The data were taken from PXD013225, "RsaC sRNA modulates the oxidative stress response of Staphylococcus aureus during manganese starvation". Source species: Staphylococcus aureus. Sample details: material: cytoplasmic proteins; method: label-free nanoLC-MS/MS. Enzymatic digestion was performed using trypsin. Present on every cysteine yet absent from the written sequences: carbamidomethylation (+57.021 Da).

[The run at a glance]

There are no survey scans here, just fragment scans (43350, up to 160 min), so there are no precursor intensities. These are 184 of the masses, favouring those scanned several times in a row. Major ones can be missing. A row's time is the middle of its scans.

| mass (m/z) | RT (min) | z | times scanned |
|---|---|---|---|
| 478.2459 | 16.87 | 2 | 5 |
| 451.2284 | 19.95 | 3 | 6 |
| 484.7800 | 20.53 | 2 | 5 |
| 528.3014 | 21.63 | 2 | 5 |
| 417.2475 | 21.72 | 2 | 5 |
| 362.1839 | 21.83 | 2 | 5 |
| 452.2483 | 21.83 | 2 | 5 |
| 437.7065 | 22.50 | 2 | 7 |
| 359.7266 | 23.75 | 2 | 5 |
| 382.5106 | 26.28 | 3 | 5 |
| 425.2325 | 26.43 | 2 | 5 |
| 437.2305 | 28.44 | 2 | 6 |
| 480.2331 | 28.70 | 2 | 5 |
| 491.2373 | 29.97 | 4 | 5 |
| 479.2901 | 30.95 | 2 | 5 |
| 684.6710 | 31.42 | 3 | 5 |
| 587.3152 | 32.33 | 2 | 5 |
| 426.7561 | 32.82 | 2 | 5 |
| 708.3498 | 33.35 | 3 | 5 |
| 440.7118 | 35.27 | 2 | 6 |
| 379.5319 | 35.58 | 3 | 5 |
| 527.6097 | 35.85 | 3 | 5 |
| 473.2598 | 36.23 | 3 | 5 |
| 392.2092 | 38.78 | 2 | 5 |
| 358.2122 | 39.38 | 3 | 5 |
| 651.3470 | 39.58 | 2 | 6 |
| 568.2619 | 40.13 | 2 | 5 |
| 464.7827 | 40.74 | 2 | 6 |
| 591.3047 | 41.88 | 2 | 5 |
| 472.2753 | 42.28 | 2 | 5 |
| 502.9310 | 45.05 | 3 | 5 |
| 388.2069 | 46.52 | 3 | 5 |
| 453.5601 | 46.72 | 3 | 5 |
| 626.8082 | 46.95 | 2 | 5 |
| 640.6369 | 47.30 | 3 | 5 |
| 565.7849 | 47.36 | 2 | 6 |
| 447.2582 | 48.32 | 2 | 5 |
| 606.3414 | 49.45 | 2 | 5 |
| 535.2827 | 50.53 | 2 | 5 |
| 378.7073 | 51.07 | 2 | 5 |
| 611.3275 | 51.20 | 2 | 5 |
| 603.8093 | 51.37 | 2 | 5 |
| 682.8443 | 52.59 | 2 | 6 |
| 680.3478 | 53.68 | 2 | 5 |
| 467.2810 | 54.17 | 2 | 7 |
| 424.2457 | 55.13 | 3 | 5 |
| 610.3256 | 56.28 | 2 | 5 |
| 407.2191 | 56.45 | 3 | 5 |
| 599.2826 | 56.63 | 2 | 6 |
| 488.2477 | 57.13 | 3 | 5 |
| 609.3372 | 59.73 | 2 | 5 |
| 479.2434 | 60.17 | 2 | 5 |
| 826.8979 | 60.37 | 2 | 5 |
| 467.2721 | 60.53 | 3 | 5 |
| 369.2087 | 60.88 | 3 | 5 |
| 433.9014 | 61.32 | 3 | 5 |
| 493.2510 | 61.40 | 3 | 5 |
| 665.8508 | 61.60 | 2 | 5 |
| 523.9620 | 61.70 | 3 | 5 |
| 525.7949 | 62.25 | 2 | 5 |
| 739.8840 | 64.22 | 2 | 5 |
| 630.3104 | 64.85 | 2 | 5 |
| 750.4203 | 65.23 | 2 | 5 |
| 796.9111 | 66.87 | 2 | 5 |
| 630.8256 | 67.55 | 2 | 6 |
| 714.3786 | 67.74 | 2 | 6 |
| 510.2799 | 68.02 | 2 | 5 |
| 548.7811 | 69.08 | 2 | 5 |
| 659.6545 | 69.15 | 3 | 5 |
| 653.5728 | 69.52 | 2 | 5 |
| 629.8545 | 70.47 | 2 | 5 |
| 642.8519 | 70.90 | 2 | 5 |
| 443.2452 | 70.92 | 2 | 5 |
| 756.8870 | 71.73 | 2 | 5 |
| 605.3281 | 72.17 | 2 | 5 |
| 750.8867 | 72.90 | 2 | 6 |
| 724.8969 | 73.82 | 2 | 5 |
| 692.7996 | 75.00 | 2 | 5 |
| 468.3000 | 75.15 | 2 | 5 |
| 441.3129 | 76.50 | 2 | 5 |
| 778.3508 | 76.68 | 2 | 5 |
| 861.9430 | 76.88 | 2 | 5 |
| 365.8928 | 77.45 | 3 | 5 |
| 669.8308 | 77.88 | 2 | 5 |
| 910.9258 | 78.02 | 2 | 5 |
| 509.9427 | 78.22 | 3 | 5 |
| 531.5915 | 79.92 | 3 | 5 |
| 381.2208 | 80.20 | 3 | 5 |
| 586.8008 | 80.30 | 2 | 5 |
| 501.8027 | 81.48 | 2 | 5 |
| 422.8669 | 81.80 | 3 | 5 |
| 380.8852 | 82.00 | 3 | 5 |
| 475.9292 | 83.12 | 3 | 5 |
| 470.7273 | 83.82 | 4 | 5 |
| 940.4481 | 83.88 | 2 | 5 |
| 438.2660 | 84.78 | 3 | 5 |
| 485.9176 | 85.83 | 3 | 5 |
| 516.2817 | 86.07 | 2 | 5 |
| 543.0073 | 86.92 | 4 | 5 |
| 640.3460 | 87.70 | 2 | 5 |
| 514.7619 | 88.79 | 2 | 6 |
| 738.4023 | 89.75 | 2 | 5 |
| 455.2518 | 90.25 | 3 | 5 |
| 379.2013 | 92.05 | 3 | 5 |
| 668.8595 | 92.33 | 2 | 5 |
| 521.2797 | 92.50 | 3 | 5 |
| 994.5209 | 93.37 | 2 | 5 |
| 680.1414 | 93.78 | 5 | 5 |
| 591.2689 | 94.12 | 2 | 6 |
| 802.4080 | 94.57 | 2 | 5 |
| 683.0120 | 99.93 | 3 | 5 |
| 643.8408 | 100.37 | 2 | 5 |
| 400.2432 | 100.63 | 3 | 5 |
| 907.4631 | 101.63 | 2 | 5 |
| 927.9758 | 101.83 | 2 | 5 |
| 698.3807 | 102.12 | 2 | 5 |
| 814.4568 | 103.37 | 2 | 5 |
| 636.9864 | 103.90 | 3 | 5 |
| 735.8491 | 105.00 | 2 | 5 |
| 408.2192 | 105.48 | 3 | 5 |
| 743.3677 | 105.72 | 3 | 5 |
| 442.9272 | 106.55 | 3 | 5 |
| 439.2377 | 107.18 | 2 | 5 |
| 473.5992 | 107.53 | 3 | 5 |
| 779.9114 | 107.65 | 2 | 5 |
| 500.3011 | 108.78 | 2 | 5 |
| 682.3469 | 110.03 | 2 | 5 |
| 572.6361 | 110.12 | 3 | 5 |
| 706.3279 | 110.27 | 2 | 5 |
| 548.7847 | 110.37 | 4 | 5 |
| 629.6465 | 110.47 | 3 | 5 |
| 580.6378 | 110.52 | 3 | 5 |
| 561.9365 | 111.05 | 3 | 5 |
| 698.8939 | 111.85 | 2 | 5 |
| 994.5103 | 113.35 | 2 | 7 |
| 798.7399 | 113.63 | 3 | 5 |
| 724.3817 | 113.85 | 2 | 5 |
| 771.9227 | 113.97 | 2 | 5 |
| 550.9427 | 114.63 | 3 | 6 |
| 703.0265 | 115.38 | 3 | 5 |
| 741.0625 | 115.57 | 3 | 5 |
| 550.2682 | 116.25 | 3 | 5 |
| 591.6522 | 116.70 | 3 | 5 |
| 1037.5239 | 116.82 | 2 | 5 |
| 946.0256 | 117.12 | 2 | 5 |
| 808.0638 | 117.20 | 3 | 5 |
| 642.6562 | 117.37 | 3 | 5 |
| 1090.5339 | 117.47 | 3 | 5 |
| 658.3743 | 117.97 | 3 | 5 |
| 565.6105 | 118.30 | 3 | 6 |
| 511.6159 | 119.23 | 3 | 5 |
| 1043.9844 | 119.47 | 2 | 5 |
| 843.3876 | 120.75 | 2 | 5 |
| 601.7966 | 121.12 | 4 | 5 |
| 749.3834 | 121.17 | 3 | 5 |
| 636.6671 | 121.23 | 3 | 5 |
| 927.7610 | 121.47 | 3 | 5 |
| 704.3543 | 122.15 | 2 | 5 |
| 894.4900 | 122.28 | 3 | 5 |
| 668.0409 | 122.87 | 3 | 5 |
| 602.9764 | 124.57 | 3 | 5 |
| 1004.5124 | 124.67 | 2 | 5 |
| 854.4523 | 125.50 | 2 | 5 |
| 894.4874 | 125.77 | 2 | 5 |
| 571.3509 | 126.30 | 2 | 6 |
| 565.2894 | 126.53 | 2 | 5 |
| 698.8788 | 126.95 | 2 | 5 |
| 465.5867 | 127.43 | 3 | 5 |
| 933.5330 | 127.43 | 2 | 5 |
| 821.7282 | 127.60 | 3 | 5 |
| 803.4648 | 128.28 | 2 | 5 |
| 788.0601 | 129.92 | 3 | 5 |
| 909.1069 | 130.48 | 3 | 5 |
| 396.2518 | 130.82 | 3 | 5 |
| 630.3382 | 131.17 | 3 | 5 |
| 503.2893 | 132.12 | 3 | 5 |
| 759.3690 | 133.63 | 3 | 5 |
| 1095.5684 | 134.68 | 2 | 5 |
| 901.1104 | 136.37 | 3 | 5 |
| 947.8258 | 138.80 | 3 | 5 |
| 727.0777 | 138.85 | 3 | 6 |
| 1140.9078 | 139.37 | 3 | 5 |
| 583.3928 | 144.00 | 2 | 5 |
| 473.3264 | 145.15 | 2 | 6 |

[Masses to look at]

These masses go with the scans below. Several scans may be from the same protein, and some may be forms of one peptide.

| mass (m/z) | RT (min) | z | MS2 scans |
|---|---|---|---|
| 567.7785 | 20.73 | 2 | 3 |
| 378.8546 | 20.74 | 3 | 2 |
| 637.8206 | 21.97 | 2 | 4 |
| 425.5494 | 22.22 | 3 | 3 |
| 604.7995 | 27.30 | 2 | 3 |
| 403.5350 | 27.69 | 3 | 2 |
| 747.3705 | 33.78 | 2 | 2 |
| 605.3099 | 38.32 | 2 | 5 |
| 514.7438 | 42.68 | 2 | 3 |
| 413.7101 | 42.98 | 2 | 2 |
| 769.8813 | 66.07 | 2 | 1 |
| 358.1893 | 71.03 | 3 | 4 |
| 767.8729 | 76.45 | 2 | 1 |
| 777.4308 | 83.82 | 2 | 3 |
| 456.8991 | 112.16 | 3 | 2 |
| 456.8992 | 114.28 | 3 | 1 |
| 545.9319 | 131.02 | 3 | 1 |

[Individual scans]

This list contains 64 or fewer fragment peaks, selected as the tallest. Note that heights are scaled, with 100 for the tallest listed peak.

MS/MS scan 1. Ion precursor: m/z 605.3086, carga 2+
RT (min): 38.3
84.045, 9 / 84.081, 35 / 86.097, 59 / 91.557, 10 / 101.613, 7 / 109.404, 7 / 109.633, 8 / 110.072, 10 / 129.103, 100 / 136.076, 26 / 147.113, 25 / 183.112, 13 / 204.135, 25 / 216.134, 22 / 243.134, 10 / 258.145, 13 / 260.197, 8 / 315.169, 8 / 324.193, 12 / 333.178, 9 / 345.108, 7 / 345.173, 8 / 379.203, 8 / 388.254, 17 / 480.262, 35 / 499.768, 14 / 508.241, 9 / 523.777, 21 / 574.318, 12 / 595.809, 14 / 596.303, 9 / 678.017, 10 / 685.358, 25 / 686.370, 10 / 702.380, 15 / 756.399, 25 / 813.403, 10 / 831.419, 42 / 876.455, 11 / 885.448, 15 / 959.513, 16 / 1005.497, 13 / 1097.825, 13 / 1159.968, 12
Proposed peptides:
1. YSKEQADLQK | near certain, 99%
Protein: Peptide chain release factor 1 (prfA, P66018)
Interpreted peaks:
| m/z | ion |
|---|---|
| 129.103 | y1-H2O+ |
| 86.097 | L/I immonium |
| 831.419 | y7+ |
| 480.262 | y8++ |
| 84.081 | K-NH3 immonium |
| 136.076 | Y immonium |
| 147.113 | y1+ |
| 685.358 | y6-NH3+ |
| 216.134 | int(SK) |
| 523.777 | y9++ |
| 388.254 | y3+ |
| 959.513 | y8+ |
| 702.380 | y6+ |
| 258.145 | y2-NH3+ |
| 574.318 | y5+ |
| 813.403 | y7-H2O+ |
| 596.303 | precursor-H2O++ |
| 508.241 | b4+ |
| 84.045 | E-H2O immonium |
| 379.203 | b3+ |
| 345.173 | b6-H2O++ |

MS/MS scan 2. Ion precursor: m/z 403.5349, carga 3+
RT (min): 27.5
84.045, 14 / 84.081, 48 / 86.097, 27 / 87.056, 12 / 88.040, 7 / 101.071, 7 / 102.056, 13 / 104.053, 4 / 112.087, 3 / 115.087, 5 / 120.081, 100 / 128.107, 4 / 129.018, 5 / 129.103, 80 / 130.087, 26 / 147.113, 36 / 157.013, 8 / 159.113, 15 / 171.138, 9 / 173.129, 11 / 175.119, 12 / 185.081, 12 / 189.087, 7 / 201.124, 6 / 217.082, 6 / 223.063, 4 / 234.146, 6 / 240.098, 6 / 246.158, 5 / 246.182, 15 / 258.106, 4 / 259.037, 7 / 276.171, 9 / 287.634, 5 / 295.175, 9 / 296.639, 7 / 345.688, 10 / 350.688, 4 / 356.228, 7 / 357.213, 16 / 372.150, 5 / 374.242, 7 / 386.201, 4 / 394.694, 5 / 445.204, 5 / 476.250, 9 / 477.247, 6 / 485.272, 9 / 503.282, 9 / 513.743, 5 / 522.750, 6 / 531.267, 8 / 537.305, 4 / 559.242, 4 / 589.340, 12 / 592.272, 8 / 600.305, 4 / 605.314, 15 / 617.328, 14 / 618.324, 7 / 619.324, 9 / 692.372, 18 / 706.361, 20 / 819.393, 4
Proposed peptides:
1. FKNSDNEQVK | near certain, 99%
Protein: Uncharacterized protein (ACR79_01410, X5E0H3)
Interpreted peaks:
| m/z | ion |
|---|---|
| 120.081 | F immonium |
| 129.103 | y1-H2O+ |
| 84.081 | K-NH3 immonium |
| 147.113 | y1+ |
| 130.087 | y1-NH3+ |
| 357.213 | y3-NH3+ |
| 246.182 | y2+ |
| 617.328 | y5+ |
| 84.045 | E-H2O immonium |
| 102.056 | E immonium |
| 87.056 | N immonium |
| 276.171 | b2+ |
| 485.272 | y4-H2O+ |
| 503.282 | y4+ |
| 592.272 | b5+ |
| 531.267 | y9++ |
| 356.228 | y3-H2O+ |
| 374.242 | y3+ |
| 296.639 | b5++ |
| 88.040 | D immonium |
| 101.071 | Q immonium |
| 477.247 | b4+ |
| 522.750 | b9-H2O++ |
| 372.150 | int(NEQ) |
| 445.204 | int(KNSD) |
| 287.634 | b5-H2O++ |
| 600.305 | y5-NH3+ |
| 819.393 | y7+ |

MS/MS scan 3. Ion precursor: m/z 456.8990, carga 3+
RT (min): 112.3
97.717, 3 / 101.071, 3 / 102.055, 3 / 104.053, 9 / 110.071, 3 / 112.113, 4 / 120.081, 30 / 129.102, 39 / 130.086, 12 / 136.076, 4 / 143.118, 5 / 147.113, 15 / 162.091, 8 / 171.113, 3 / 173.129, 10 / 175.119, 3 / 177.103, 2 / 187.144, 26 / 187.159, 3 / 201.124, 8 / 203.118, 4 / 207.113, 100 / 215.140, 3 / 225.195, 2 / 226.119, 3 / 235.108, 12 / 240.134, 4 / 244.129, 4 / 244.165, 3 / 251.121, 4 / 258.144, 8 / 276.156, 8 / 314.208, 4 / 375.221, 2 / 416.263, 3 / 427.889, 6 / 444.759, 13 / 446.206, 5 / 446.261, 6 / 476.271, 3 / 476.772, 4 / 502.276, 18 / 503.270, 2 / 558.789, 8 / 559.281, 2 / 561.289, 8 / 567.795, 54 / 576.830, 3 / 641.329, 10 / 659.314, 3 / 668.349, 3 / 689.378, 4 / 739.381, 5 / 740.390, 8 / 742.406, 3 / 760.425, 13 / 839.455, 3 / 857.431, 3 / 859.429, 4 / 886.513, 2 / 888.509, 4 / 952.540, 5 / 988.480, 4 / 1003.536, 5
Proposed peptides:
1. SFMDKAKDAVEK | near certain, 99%
Protein: Uncharacterized protein (ACR79_01410, X5E0H3)
Interpreted peaks:
| m/z | ion |
|---|---|
| 207.113 | a2+ |
| 567.795 | y10++ |
| 129.102 | y1-H2O+ |
| 120.081 | F immonium |
| 502.276 | y9++ |
| 147.113 | y1+ |
| 444.759 | y8++ |
| 760.425 | y7+ |
| 130.086 | y1-NH3+ |
| 235.108 | b2+ |
| 641.329 | y11++ |
| 104.053 | M immonium |
| 258.144 | y2-H2O+ |
| 276.156 | y2+ |
| 561.289 | y5+ |
| 558.789 | y10-H2O++ |
| 427.889 | y11+++ |
| 446.261 | y4+ |
| 446.206 | int(MDKA) |
| 1003.536 | y9+ |
| 143.118 | int(AV-CO) |
| 689.378 | y6+ |
| 888.509 | y8+ |
| 244.129 | int(DK) |
| 171.113 | int(AV) |
| 102.055 | E immonium |
| 742.406 | y7-H2O+ |
| 559.281 | y10-NH3++ |
| 375.221 | y3+ |

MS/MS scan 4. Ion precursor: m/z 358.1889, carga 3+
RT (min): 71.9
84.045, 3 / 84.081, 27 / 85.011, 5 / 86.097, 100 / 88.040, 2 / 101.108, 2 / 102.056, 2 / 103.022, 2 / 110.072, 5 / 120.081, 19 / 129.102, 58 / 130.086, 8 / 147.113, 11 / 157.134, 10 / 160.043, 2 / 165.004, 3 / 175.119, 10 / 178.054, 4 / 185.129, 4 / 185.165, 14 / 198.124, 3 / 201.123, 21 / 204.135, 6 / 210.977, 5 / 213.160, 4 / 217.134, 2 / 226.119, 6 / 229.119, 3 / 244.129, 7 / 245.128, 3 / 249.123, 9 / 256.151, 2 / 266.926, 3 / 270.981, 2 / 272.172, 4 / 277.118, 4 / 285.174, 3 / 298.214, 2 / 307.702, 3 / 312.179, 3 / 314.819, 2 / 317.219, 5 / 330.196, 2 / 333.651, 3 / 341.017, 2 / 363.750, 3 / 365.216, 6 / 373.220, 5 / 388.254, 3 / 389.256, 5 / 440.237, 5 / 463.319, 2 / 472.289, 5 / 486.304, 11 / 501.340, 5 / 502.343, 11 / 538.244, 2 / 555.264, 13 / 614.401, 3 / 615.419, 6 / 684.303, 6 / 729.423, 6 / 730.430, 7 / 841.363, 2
Proposed peptides:
1. LKFEN(deam)GAHR | toss-up, 45%
Protein: Peptide chain release factor 1 (prfA, P66018), if the peptide is right
Interpreted peaks:
| m/z | ion |
|---|---|
| 86.097 | L/I immonium |
| 84.081 | K-NH3 immonium |
| 120.081 | F immonium |
| 555.264 | y5+ |
| 175.119 | y1+ |
| 684.303 | y6+ |
| 440.237 | y4+ |
| 389.256 | b3+ |
| 110.072 | H immonium |
| 312.179 | y2+ |
| 84.045 | E-H2O immonium |
| 333.651 | y6-H2O++ |
| 538.244 | y5-NH3+ |
| 102.056 | E immonium |
| 101.108 | K immonium |

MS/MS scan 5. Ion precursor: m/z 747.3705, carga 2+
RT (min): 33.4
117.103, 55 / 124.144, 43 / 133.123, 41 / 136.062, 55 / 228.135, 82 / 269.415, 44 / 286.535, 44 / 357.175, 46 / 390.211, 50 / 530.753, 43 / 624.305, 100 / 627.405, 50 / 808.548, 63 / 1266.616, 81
Proposed peptides:
1. VQEEQQKYASQR | very likely, 90%
Protein: Peptide chain release factor 1 (prfA, P66018)
Interpreted peaks:
| m/z | ion |
|---|---|
| 624.305 | y5+ |
| 228.135 | b2+ |
| 1266.616 | y10+ |
| 390.211 | y3+ |
| 357.175 | b3+ |

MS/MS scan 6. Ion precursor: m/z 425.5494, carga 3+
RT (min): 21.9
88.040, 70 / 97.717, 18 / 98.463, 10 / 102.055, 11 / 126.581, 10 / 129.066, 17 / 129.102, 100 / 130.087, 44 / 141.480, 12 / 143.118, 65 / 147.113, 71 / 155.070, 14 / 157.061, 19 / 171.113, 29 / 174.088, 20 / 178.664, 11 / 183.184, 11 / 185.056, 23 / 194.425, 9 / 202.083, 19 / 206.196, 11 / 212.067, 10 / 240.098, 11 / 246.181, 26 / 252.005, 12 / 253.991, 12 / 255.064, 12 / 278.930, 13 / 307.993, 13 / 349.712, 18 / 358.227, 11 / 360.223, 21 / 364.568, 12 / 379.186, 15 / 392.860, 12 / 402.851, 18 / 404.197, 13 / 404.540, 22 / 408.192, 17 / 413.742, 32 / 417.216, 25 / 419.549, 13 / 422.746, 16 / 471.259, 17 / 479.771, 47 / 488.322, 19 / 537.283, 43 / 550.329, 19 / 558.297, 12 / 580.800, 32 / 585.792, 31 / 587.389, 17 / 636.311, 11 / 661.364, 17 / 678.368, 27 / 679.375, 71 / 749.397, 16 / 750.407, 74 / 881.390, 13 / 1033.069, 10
Proposed peptides:
1. NSDNEQVKNVK | near certain, 99%
Protein: Uncharacterized protein (ACR79_01410, X5E0H3)
Interpreted peaks:
| m/z | ion |
|---|---|
| 129.102 | y1-H2O+ |
| 147.113 | y1+ |
| 88.040 | D immonium |
| 479.771 | y8++ |
| 130.087 | y1-NH3+ |
| 537.283 | y9++ |
| 413.742 | y7-H2O++ |
| 580.800 | y10++ |
| 246.181 | y2+ |
| 185.056 | b2-NH3+ |
| 360.223 | y3+ |
| 174.088 | a2+ |
| 202.083 | b2+ |
| 488.322 | y4+ |
| 349.712 | y6-NH3++ |
| 587.389 | y5+ |
| 471.259 | y8-NH3++ |
| 422.746 | y7++ |
| 419.549 | precursor-H2O+++ |
| 102.055 | E immonium |
| 358.227 | y6++ |

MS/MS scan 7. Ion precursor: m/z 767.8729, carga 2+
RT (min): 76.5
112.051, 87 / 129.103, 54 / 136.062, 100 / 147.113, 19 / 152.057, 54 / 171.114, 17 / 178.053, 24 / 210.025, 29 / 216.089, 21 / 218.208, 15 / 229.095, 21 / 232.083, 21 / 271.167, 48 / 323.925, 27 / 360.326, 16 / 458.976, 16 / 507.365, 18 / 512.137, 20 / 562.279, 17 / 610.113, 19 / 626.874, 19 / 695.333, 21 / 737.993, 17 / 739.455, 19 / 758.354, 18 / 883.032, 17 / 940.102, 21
Proposed peptides: no confident match

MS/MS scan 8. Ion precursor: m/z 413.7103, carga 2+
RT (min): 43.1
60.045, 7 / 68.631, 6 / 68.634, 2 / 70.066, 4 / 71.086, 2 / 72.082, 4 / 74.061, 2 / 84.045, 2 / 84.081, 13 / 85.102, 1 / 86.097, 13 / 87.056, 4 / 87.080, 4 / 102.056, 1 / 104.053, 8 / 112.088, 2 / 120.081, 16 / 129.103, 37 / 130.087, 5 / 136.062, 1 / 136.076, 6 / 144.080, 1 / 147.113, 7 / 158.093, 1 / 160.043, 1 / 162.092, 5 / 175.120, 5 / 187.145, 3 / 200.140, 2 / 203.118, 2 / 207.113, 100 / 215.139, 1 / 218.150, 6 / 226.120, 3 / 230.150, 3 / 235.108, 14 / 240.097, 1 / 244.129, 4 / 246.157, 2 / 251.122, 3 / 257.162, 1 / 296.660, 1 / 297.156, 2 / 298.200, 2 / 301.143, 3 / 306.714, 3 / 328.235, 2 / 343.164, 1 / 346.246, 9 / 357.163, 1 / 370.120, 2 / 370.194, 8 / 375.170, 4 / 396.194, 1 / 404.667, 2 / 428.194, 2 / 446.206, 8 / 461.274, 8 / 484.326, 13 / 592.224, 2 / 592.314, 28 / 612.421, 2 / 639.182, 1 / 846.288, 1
Relative to scan 3, this peptide measures about 542.27 Da lighter. Shared peaks include scan 3's b2+ and y1+. Moved by the same mass, divided by the ion's charge: that scan's y7+ to 218.150 (y2+ here), y8+ to 346.246 (y3+ here), y9+ to 461.274 (y4+ here), y10++ to 296.660 (y5++ here), y11++ to 370.194 (y6++ here).
Proposed peptides:
1. SFMDKAK | near certain, 99%
Protein: Uncharacterized protein (ACR79_01410, X5E0H3)
Interpreted peaks:
| m/z | ion |
|---|---|
| 207.113 | a2+ |
| 129.103 | y1-H2O+ |
| 592.314 | y5+ |
| 120.081 | F immonium |
| 235.108 | b2+ |
| 84.081 | K-NH3 immonium |
| 346.246 | y3+ |
| 446.206 | int(MDKA) |
| 461.274 | y4+ |
| 104.053 | M immonium |
| 370.194 | y6++ |
| 60.045 | a1+ |
| 147.113 | y1+ |
| 218.150 | y2+ |
| 130.087 | y1-NH3+ |
| 375.170 | int(MDK) |
| 244.129 | int(DK) |
| 328.235 | y3-H2O+ |
| 200.140 | y2-H2O+ |
| 296.660 | y5++ |

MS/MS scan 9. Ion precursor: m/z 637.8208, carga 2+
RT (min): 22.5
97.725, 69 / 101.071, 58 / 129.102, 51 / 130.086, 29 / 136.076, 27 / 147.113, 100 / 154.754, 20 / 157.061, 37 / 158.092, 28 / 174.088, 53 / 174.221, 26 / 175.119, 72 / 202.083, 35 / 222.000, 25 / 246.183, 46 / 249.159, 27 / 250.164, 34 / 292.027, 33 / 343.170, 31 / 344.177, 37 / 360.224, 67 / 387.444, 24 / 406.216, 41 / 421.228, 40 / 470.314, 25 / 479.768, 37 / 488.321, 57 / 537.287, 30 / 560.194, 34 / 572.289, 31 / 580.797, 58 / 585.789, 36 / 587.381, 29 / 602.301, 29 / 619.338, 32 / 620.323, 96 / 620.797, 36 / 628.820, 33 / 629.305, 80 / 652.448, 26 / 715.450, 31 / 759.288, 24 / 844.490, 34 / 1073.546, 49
Same neutral mass as scan 6, in a different charge state. Recurring here: that scan's y1+, y2+, y3+, y4+, y5+, y8++, y9++ and y10++.
Proposed peptides:
1. NSDNEQVKNVK | near certain, 98%
Protein: Uncharacterized protein (ACR79_01410, X5E0H3)
Interpreted peaks:
| m/z | ion |
|---|---|
| 147.113 | y1+ |
| 629.305 | precursor-NH3++ |
| 360.224 | y3+ |
| 101.071 | Q immonium |
| 580.797 | y10++ |
| 488.321 | y4+ |
| 174.088 | a2+ |
| 129.102 | y1-H2O+ |
| 1073.546 | y9+ |
| 246.183 | y2+ |
| 479.768 | y8++ |
| 202.083 | b2+ |
| 844.490 | y7+ |
| 560.194 | b5+ |
| 628.820 | precursor-H2O++ |
| 572.289 | y10-NH3++ |
| 715.450 | y6+ |
| 537.287 | y9++ |
| 130.086 | y1-NH3+ |
| 587.381 | y5+ |

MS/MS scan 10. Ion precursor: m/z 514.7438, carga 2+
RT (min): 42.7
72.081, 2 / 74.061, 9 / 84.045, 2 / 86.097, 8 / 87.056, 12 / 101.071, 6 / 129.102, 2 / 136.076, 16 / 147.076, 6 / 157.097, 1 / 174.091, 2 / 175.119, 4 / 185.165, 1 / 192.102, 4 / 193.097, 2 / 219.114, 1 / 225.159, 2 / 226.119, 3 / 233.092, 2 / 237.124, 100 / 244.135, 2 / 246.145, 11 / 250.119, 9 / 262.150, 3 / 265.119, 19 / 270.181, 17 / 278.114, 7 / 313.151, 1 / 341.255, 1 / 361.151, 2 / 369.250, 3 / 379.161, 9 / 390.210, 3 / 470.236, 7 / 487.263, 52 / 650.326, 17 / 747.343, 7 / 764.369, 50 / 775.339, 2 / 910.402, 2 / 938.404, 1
Proposed peptides:
1. TYNYPQSR | near certain, 99%
Protein: Peptide chain release factor 1 (prfA, P66018)
Interpreted peaks:
| m/z | ion |
|---|---|
| 237.124 | a2+ |
| 487.263 | y4+ |
| 764.369 | y6+ |
| 265.119 | b2+ |
| 650.326 | y5+ |
| 136.076 | Y immonium |
| 87.056 | N immonium |
| 74.061 | a1+ |
| 250.119 | int(YN-CO) |
| 379.161 | b3+ |
| 278.114 | int(YN) |
| 470.236 | y4-NH3+ |
| 747.343 | y6-NH3+ |
| 101.071 | Q immonium |
| 175.119 | y1+ |
| 226.119 | int(PQ) |
| 262.150 | y2+ |
| 390.210 | y3+ |
| 84.045 | Q-NH3 immonium |
| 244.135 | y4++ |
| 361.151 | b3-H2O+ |
| 910.402 | y7-NH3+ |
| 313.151 | int(PQS) |

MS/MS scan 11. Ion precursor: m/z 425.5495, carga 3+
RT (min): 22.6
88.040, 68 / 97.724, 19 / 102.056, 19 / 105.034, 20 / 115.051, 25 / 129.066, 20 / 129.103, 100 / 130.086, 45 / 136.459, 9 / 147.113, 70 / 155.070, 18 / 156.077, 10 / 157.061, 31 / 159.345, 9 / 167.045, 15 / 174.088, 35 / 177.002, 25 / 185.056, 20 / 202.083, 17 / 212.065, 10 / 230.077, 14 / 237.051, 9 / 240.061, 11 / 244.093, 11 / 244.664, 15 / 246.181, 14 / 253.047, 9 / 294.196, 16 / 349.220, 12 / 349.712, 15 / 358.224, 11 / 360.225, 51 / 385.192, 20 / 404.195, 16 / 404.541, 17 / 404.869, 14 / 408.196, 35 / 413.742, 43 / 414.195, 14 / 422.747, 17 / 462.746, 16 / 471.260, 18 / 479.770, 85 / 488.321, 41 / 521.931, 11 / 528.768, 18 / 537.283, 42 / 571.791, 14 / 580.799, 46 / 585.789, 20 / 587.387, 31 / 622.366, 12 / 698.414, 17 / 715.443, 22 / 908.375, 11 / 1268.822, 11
Same precursor as scan 6. Shared peaks include that scan's y3+, y4+, y5+, y6++, y7++, y8++, y9++ and y10++.
Proposed peptides:
1. NSDNEQVKNVK | near certain, 99%
Protein: Uncharacterized protein (ACR79_01410, X5E0H3)
Interpreted peaks:
| m/z | ion |
|---|---|
| 129.103 | y1-H2O+ |
| 479.770 | y8++ |
| 147.113 | y1+ |
| 88.040 | D immonium |
| 360.225 | y3+ |
| 580.799 | y10++ |
| 130.086 | y1-NH3+ |
| 413.742 | y7-H2O++ |
| 537.283 | y9++ |
| 488.321 | y4+ |
| 174.088 | a2+ |
| 587.387 | y5+ |
| 715.443 | y6+ |
| 185.056 | b2-NH3+ |
| 102.056 | E immonium |
| 528.768 | y9-NH3++ |
| 471.260 | y8-NH3++ |
| 698.414 | y6-NH3+ |
| 422.747 | y7++ |
| 202.083 | b2+ |
| 294.196 | y5++ |
| 349.712 | y6-NH3++ |
| 244.664 | y4++ |
| 230.077 | int(DN) |
| 246.181 | y2+ |
| 571.791 | y10-H2O++ |
| 358.224 | y6++ |
| 244.093 | int(NE) |

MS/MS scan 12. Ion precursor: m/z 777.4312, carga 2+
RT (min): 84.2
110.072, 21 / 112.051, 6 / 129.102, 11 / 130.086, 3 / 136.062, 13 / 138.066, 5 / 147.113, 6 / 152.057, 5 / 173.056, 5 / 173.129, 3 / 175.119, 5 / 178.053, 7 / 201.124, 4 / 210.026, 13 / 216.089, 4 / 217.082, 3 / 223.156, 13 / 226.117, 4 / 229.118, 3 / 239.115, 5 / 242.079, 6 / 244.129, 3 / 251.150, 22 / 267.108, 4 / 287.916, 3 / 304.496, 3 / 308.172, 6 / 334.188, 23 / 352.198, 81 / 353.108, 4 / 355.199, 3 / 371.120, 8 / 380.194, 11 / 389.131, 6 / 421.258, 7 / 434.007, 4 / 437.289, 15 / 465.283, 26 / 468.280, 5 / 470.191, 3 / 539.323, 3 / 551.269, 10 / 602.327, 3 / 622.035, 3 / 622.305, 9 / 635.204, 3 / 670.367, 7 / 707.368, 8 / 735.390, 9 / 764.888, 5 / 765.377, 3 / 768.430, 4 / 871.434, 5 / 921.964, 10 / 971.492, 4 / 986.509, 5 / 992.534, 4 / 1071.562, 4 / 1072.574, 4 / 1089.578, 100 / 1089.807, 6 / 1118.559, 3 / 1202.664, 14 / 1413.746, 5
Proposed peptides:
1. ITHLPTGVIATSSEK | near certain, 99%
Protein: Peptide chain release factor 1 (prfA, P66018)
Interpreted peaks:
| m/z | ion |
|---|---|
| 1089.578 | y11+ |
| 352.198 | b3+ |
| 465.283 | b4+ |
| 334.188 | b3-H2O+ |
| 251.150 | int(HL) |
| 110.072 | H immonium |
| 437.289 | a4+ |
| 1202.664 | y12+ |
| 223.156 | int(HL-CO) |
| 129.102 | y1-H2O+ |
| 551.269 | y5+ |
| 622.305 | y6+ |
| 735.390 | y7+ |
| 670.367 | y13++ |
| 147.113 | y1+ |
| 239.115 | int(TH) |
| 468.280 | int(PTGVI) |
| 992.534 | y10+ |
| 1072.574 | y11-H2O+ iso1 |
| 1071.562 | y11-H2O+ |
| 768.430 | precursor-H2O++ |
| 539.323 | int(PTGVIA) |
| 217.082 | int(SE) |
| 355.199 | int(PTGV) |
| 130.086 | y1-NH3+ |

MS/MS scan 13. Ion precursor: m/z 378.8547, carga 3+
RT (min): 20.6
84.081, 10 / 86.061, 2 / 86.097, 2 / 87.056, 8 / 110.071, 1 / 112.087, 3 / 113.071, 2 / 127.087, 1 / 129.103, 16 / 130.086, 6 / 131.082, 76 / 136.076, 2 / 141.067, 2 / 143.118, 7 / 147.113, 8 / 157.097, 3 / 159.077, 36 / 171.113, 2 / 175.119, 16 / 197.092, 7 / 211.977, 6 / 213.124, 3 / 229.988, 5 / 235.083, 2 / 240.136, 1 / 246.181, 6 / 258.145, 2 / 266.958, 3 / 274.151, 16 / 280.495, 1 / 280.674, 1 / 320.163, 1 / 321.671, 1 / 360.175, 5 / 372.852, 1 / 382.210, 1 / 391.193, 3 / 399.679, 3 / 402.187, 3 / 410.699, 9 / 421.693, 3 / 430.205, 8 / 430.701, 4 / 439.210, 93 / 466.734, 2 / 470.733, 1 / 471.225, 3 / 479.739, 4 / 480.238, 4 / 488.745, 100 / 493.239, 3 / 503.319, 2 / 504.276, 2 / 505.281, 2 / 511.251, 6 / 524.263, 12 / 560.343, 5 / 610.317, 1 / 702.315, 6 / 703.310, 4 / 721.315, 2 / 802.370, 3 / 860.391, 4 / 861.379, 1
Proposed peptides:
1. SAVGTGDRSER | near certain, 99%
Protein: Peptide chain release factor 1 (prfA, P66018)
Interpreted peaks:
| m/z | ion |
|---|---|
| 488.745 | y9++ |
| 439.210 | y8++ |
| 131.082 | a2+ |
| 159.077 | b2+ |
| 274.151 | y4++ |
| 175.119 | y1+ |
| 129.103 | int(VG-CO) |
| 524.263 | y10++ |
| 410.699 | y7++ |
| 430.205 | y8-H2O++ |
| 143.118 | int(AV-CO) |
| 702.315 | y6-NH3+ |
| 360.175 | y6++ |
| 860.391 | y8-NH3+ |
| 480.238 | y9-H2O++ iso1 |
| 430.701 | y8-NH3++ |
| 479.739 | y9-H2O++ |
| 402.187 | y7-NH3++ |
| 391.193 | y3+ |
| 157.097 | int(VG) |
| 112.087 | R-NH3 immonium |
| 258.145 | b3+ |
| 171.113 | int(AV) |
| 141.067 | b2-H2O+ |
| 372.852 | precursor-H2O+++ |
| 240.136 | b3-H2O+ |

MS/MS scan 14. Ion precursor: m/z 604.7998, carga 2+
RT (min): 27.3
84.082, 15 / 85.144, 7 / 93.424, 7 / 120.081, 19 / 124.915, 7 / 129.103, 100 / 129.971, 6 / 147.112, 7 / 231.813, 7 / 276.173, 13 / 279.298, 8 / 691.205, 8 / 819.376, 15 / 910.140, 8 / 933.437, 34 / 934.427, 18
Same neutral mass as scan 2, in a different charge state and at about the same time. Shared peaks include scan 2's b2+, y1+ and y7+.
Proposed peptides:
1. FKNSDNEQVK | very likely, 90%
Protein: Uncharacterized protein (ACR79_01410, X5E0H3)
Interpreted peaks:
| m/z | ion |
|---|---|
| 129.103 | y1-H2O+ |
| 933.437 | y8+ |
| 120.081 | F immonium |
| 84.082 | K-NH3 immonium |
| 819.376 | y7+ |
| 276.173 | b2+ |
| 147.112 | y1+ |

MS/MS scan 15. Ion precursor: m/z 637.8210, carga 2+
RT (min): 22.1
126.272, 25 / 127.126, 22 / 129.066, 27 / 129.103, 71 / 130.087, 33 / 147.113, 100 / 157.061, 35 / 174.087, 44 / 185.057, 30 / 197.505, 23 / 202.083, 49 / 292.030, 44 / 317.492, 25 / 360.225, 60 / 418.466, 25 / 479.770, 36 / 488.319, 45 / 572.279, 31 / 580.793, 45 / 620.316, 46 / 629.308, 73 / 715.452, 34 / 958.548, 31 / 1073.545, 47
Same precursor as scan 9 and at about the same time. The peaks in common include that scan's b2+, y1+, y3+, y4+, y6+, y8++ and y10++.
Proposed peptides:
1. NSDNEQVKNVK | near certain, 99%
Protein: Uncharacterized protein (ACR79_01410, X5E0H3)
Interpreted peaks:
| m/z | ion |
|---|---|
| 147.113 | y1+ |
| 629.308 | precursor-NH3++ |
| 129.103 | y1-H2O+ |
| 360.225 | y3+ |
| 202.083 | b2+ |
| 488.319 | y4+ |
| 580.793 | y10++ |
| 174.087 | a2+ |
| 479.770 | y8++ |
| 715.452 | y6+ |
| 130.087 | y1-NH3+ |
| 185.057 | b2-NH3+ |

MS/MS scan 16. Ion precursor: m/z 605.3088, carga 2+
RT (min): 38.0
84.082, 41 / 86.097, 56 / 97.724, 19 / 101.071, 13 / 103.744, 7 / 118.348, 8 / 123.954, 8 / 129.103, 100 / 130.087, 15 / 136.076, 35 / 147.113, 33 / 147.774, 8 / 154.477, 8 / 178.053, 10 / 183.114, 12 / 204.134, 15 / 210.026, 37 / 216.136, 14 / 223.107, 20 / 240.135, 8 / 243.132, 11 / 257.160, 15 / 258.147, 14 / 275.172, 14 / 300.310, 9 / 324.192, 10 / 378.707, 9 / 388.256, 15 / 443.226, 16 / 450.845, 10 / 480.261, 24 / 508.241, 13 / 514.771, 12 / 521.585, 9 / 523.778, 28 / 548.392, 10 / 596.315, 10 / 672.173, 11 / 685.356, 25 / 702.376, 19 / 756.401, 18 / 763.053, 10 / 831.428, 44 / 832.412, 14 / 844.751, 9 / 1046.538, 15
The same precursor as scan 1 and at about the same time. The peaks in common include scan 1's b4+, y1+, y3+, y6+, y7+, y8++ and y9++.
Proposed peptides:
1. YSKEQADLQK | near certain, 99%
Protein: Peptide chain release factor 1 (prfA, P66018)
Interpreted peaks:
| m/z | ion |
|---|---|
| 129.103 | y1-H2O+ |
| 86.097 | L/I immonium |
| 831.428 | y7+ |
| 84.082 | K-NH3 immonium |
| 136.076 | Y immonium |
| 147.113 | y1+ |
| 523.778 | y9++ |
| 685.356 | y6-NH3+ |
| 480.261 | y8++ |
| 223.107 | a2+ |
| 702.376 | y6+ |
| 388.256 | y3+ |
| 130.087 | y1-NH3+ |
| 257.160 | y2-H2O+ |
| 216.136 | int(SK) |
| 275.172 | y2+ |
| 258.147 | y2-NH3+ |
| 101.071 | Q immonium |
| 508.241 | b4+ |
| 514.771 | y9-H2O++ |

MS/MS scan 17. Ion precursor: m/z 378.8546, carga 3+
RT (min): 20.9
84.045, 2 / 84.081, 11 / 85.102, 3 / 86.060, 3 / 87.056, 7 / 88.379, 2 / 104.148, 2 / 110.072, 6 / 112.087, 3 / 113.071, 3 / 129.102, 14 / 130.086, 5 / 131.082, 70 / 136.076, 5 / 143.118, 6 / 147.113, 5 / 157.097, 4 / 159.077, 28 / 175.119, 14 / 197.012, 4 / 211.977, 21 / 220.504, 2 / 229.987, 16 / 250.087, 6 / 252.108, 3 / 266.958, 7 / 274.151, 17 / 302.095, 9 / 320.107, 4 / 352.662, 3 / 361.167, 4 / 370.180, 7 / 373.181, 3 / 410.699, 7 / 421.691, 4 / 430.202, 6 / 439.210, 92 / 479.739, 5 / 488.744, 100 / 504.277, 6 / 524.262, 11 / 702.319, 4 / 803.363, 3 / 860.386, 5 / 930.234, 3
The same precursor as scan 13 and at about the same time. Recurring here: scan 13's b2+, y1+, y4++, y7++, y8++, y9++ and y10++.
Proposed peptides:
1. SAVGTGDRSER | near certain, 99%
Protein: Peptide chain release factor 1 (prfA, P66018)
Interpreted peaks:
| m/z | ion |
|---|---|
| 488.744 | y9++ |
| 439.210 | y8++ |
| 131.082 | a2+ |
| 159.077 | b2+ |
| 274.151 | y4++ |
| 175.119 | y1+ |
| 129.102 | int(VG-CO) |
| 524.262 | y10++ |
| 410.699 | y7++ |
| 430.202 | y8-H2O++ |
| 479.739 | y9-H2O++ |
| 860.386 | y8-NH3+ |
| 702.319 | y6-NH3+ |
| 157.097 | int(VG) |
| 803.363 | y7-NH3+ |
| 112.087 | R-NH3 immonium |
| 373.181 | precursor-NH3+++ |
| 84.045 | E-H2O immonium |

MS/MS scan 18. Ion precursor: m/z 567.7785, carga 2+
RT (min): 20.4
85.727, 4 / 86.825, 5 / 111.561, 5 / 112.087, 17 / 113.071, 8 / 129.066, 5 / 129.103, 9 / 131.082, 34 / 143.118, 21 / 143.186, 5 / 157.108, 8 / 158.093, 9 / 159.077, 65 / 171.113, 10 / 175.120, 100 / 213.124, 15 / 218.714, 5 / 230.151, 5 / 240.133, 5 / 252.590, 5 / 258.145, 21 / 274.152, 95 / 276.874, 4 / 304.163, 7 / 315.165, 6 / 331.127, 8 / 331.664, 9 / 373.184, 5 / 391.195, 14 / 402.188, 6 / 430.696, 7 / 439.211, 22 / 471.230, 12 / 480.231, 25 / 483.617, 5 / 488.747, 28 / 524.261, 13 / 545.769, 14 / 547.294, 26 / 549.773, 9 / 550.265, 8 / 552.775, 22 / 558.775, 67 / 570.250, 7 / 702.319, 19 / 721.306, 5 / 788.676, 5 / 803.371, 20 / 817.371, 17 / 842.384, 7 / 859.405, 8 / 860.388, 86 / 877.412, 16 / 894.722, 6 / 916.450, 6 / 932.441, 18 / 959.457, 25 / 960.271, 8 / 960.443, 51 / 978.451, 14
The same neutral mass as scan 13, in a different charge state and at about the same time. Recurring here: scan 13's b2+, b3+, y1+, y3+, y8++, y9++ and y10++.
Proposed peptides:
1. SAVGTGDRSER | near certain, 99%
Protein: Peptide chain release factor 1 (prfA, P66018)
Interpreted peaks:
| m/z | ion |
|---|---|
| 175.120 | y1+ |
| 860.388 | y8-NH3+ |
| 558.775 | precursor-H2O++ |
| 159.077 | b2+ |
| 960.443 | b10+ |
| 131.082 | a2+ |
| 488.747 | y9++ |
| 547.294 | y4+ |
| 959.457 | y9-NH3+ |
| 480.231 | y9-NH3++ |
| 439.211 | y8++ |
| 258.145 | b3+ |
| 143.118 | int(AV-CO) |
| 803.371 | y7-NH3+ |
| 702.319 | y6-NH3+ |
| 932.441 | a10+ |
| 112.087 | R-NH3 immonium |
| 877.412 | y8+ |
| 391.195 | y3+ |
| 524.261 | y10++ |
| 171.113 | int(AV) |
| 331.664 | y5++ |
| 158.093 | y1-NH3+ |
| 859.405 | y8-H2O+ |
| 157.108 | y1-H2O+ |
| 331.127 | int(GTGD) |
| 570.250 | b7-H2O+ |
| 304.163 | y2+ |
| 430.696 | y8-NH3++ |
| 402.188 | y7-NH3++ |
| 315.165 | b4+ |
| 373.184 | y3-H2O+ |
| 240.133 | b3-H2O+ |
| 230.151 | a3+ |

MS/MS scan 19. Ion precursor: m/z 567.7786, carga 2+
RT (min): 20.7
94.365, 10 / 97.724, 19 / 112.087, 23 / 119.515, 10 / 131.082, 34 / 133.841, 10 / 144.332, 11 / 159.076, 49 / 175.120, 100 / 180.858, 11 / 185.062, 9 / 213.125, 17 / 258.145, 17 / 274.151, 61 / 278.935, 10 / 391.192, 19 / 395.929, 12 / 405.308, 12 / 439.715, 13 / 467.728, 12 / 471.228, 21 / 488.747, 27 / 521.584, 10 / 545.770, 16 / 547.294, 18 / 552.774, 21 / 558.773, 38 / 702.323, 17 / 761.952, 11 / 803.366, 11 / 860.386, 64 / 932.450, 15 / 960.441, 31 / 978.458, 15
The same precursor as scan 18 and at about the same time. Recurring here: that scan's b2+, b3+, b10+, y1+, y3+, y4+ and y9++.
Proposed peptides:
1. SAVGTGDRSER | near certain, 99%
Protein: Peptide chain release factor 1 (prfA, P66018)
Interpreted peaks:
| m/z | ion |
|---|---|
| 175.120 | y1+ |
| 860.386 | y8-NH3+ |
| 159.076 | b2+ |
| 558.773 | precursor-H2O++ |
| 131.082 | a2+ |
| 960.441 | b10+ |
| 488.747 | y9++ |
| 112.087 | R-NH3 immonium |
| 391.192 | y3+ |
| 547.294 | y4+ |
| 702.323 | y6-NH3+ |
| 258.145 | b3+ |
| 932.450 | a10+ |
| 803.366 | y7-NH3+ |

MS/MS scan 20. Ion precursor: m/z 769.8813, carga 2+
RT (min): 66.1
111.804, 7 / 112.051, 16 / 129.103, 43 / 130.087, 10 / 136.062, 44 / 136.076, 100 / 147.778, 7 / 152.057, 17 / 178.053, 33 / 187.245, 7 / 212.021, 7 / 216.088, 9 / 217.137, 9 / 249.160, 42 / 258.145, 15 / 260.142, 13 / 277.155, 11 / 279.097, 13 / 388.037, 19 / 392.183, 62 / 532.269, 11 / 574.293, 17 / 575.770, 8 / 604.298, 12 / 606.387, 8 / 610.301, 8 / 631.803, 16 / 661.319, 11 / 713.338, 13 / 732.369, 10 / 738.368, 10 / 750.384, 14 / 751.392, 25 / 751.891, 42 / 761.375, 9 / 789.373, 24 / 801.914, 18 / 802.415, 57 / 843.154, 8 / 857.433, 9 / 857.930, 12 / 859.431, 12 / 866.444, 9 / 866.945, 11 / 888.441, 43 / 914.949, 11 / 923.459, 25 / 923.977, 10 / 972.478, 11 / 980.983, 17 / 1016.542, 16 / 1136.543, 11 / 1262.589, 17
Proposed peptides:
1. LYDMKVQEEQQK | near certain, 99%
Protein: Peptide chain release factor 1 (prfA, P66018)
Interpreted peaks:
| m/z | ion |
|---|---|
| 136.076 | Y immonium |
| 392.183 | b3+ |
| 129.103 | y1-H2O+ |
| 888.441 | y7+ |
| 249.160 | a2+ |
| 789.373 | y6+ |
| 1262.589 | y10+ |
| 574.293 | y9++ |
| 631.803 | y10++ |
| 1016.542 | y8+ |
| 258.145 | y2-NH3+ |
| 750.384 | b6+ |
| 260.142 | int(MK) |
| 713.338 | y11++ |
| 279.097 | int(YD) |
| 277.155 | b2+ |
| 532.269 | y4+ |
| 1136.543 | b9+ |
| 661.319 | y5+ |
| 732.369 | b6-H2O+ |
| 130.087 | y1-NH3+ |
| 761.375 | precursor-NH3++ |

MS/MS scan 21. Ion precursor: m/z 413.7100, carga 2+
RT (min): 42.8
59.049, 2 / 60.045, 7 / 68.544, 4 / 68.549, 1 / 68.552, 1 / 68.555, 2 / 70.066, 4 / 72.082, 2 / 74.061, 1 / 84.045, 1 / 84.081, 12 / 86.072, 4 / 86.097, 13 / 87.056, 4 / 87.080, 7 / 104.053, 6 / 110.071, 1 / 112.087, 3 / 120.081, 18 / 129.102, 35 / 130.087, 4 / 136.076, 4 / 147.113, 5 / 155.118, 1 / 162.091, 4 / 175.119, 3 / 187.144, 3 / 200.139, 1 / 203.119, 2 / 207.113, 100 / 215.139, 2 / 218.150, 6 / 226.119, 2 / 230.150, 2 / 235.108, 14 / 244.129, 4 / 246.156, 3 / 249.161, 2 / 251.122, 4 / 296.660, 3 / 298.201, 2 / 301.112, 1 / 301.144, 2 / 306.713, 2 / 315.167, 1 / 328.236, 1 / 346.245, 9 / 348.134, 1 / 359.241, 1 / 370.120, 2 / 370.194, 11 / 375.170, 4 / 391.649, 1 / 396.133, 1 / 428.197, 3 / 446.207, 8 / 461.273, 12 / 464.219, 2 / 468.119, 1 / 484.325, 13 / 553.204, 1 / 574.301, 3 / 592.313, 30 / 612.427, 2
The same precursor as scan 8 and at about the same time. Recurring here: scan 8's b2+, y1+, y2+, y3+, y4+, y5+, y5++ and y6++.
Proposed peptides:
1. SFMDKAK | near certain, 99%
Protein: Uncharacterized protein (ACR79_01410, X5E0H3)
Interpreted peaks:
| m/z | ion |
|---|---|
| 207.113 | a2+ |
| 129.102 | y1-H2O+ |
| 592.313 | y5+ |
| 120.081 | F immonium |
| 235.108 | b2+ |
| 84.081 | K-NH3 immonium |
| 461.273 | y4+ |
| 370.194 | y6++ |
| 346.245 | y3+ |
| 446.207 | int(MDKA) |
| 60.045 | a1+ |
| 104.053 | M immonium |
| 218.150 | y2+ |
| 147.113 | y1+ |
| 130.087 | y1-NH3+ |
| 244.129 | int(DK) |
| 375.170 | int(MDK) |
| 574.301 | y5-H2O+ |
| 296.660 | y5++ |
| 315.167 | int(DKA) |
| 200.139 | y2-H2O+ |
| 328.236 | y3-H2O+ |
| 348.134 | b3-H2O+ |

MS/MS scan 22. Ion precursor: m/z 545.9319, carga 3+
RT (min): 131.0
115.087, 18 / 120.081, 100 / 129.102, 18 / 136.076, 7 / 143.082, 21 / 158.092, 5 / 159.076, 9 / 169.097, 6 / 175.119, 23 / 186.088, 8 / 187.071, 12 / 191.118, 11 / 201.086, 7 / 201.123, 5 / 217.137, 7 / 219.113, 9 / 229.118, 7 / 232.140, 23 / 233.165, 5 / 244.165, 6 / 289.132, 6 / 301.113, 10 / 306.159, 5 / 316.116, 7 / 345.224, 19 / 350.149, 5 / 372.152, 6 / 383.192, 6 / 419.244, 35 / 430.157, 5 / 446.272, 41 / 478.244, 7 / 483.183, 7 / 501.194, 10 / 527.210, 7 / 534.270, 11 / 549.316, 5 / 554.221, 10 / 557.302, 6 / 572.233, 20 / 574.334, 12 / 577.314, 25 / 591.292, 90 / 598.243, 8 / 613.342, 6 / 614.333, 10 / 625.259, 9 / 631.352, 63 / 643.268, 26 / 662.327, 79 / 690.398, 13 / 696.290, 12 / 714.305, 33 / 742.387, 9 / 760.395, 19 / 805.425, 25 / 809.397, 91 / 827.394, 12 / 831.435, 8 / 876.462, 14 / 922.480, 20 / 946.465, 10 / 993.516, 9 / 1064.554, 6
Proposed peptides:
1. AAAGGDEAAIFAGDLMR | near certain, 99%
Protein: Peptide chain release factor 1 (prfA, P66018)
Interpreted peaks:
| m/z | ion |
|---|---|
| 120.081 | F immonium |
| 809.397 | y7+ |
| 591.292 | y5+ |
| 662.327 | y6+ |
| 419.244 | y3+ |
| 714.305 | b9+ |
| 643.268 | b8+ |
| 175.119 | y1+ |
| 143.082 | b2+ |
| 922.480 | y8+ |
| 572.233 | b7+ |
| 115.087 | a2+ |
| 827.394 | b10+ |
| 696.290 | b9-H2O+ |
| 534.270 | y4+ |
| 191.118 | int(FA-CO) |
| 301.113 | int(AGGD) |
| 554.221 | b7-H2O+ |
| 219.113 | int(FA) |
| 993.516 | y9+ |
| 625.259 | b8-H2O+ |
| 186.088 | int(AGG) |
| 229.118 | int(DL) |
| 201.086 | int(EA) |
| 316.116 | int(DEA) |
| 1064.554 | y10+ |
| 289.132 | y2-NH3+ |
| 201.123 | int(DL-CO) |
| 158.092 | y1-NH3+ |
| 306.159 | y2+ |
Probably co-isolated: KWYVIDAEGQTLGR, 3+, precursor 545.95. Ions: y2+ 232.140, y3+ 345.224, y4+ 446.272, b3+ 478.244, y5+ 574.334, b4+ 577.314, y6+ 631.352, b5+ 690.398, y7+ 760.395, b6+ 805.425, y8+ 831.435, b7+ 876.462, y9+ 946.465

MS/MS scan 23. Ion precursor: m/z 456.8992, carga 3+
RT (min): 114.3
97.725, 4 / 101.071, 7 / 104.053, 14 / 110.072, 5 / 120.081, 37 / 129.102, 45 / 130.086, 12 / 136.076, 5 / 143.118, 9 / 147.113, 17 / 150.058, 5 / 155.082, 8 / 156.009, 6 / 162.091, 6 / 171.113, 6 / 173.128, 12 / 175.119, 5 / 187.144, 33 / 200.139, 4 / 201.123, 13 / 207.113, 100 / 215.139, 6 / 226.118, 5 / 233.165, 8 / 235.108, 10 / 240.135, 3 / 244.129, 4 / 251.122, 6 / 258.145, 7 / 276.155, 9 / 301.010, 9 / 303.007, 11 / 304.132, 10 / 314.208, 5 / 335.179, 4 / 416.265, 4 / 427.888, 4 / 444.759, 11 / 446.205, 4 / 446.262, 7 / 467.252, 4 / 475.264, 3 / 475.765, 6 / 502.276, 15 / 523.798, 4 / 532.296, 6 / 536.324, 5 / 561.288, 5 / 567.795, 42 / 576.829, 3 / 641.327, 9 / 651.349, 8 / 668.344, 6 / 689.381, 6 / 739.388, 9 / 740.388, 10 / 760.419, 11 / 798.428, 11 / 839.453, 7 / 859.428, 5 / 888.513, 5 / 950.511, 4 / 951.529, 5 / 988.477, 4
Same precursor as scan 3, but 2 min later. Recurring here: that scan's y6+, y7+, y8+, y8++, y9++, y10++, y11++ and y11+++.
Proposed peptides:
1. SFMDKAKDAVEK | near certain, 99%
Protein: Uncharacterized protein (ACR79_01410, X5E0H3)
Interpreted peaks:
| m/z | ion |
|---|---|
| 207.113 | a2+ |
| 129.102 | y1-H2O+ |
| 567.795 | y10++ |
| 120.081 | F immonium |
| 147.113 | y1+ |
| 502.276 | y9++ |
| 104.053 | M immonium |
| 130.086 | y1-NH3+ |
| 444.759 | y8++ |
| 760.419 | y7+ |
| 235.108 | b2+ |
| 276.155 | y2+ |
| 641.327 | y11++ |
| 143.118 | int(AV-CO) |
| 446.262 | y4+ |
| 258.145 | y2-H2O+ |
| 689.381 | y6+ |
| 171.113 | int(AV) |
| 561.288 | y5+ |
| 888.513 | y8+ |
| 446.205 | int(MDKA) |
| 427.888 | y11+++ |
| 200.139 | int(KA) |
| 244.129 | int(DK) |

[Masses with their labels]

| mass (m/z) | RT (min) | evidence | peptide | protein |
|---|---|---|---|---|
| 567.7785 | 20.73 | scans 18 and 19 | SAVGTGDRSER | prfA |
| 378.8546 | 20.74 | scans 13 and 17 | SAVGTGDRSER | prfA |
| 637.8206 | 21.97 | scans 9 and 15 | NSDNEQVKNVK | Uncharacterized protein (X5E0H3) |
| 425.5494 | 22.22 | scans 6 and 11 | NSDNEQVKNVK | Uncharacterized protein (X5E0H3) |
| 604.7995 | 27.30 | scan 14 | FKNSDNEQVK | Uncharacterized protein (X5E0H3) |
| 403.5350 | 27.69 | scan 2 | FKNSDNEQVK | Uncharacterized protein (X5E0H3) |
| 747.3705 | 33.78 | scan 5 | VQEEQQKYASQR | prfA |
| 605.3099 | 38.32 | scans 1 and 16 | YSKEQADLQK | prfA |
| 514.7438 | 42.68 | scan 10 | TYNYPQSR | prfA |
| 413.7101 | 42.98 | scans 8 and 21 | SFMDKAK | Uncharacterized protein (X5E0H3) |
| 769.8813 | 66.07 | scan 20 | LYDMKVQEEQQK | prfA |
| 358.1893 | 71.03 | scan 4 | LKFEN(deam)GAHR (only a guess) | prfA, if the peptide is right |
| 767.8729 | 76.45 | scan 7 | not assigned | - |
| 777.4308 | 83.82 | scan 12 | ITHLPTGVIATSSEK | prfA |
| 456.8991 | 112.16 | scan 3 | SFMDKAKDAVEK | Uncharacterized protein (X5E0H3) |
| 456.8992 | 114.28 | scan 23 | SFMDKAKDAVEK | Uncharacterized protein (X5E0H3) |
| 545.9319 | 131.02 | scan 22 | AAAGGDEAAIFAGDLMR | prfA |

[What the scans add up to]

- Scans 1, 5, 10, 12, 13, 16, 17, 18, 19, 20 and 22: 7 peptides of Peptide chain release factor 1 (prfA, P66018). These scans cover residues 34-43, 116-132, 244-258, 275-291, 293-303 and 306-313 of its 358 residues. Scan 4 may belong here too.
- Scans 2, 3, 6, 8, 9, 11, 14, 15, 21 and 23: 4 peptides of Uncharacterized protein (ACR79_01410, X5E0H3). These scans cover residues 2-26 of its 48 residues.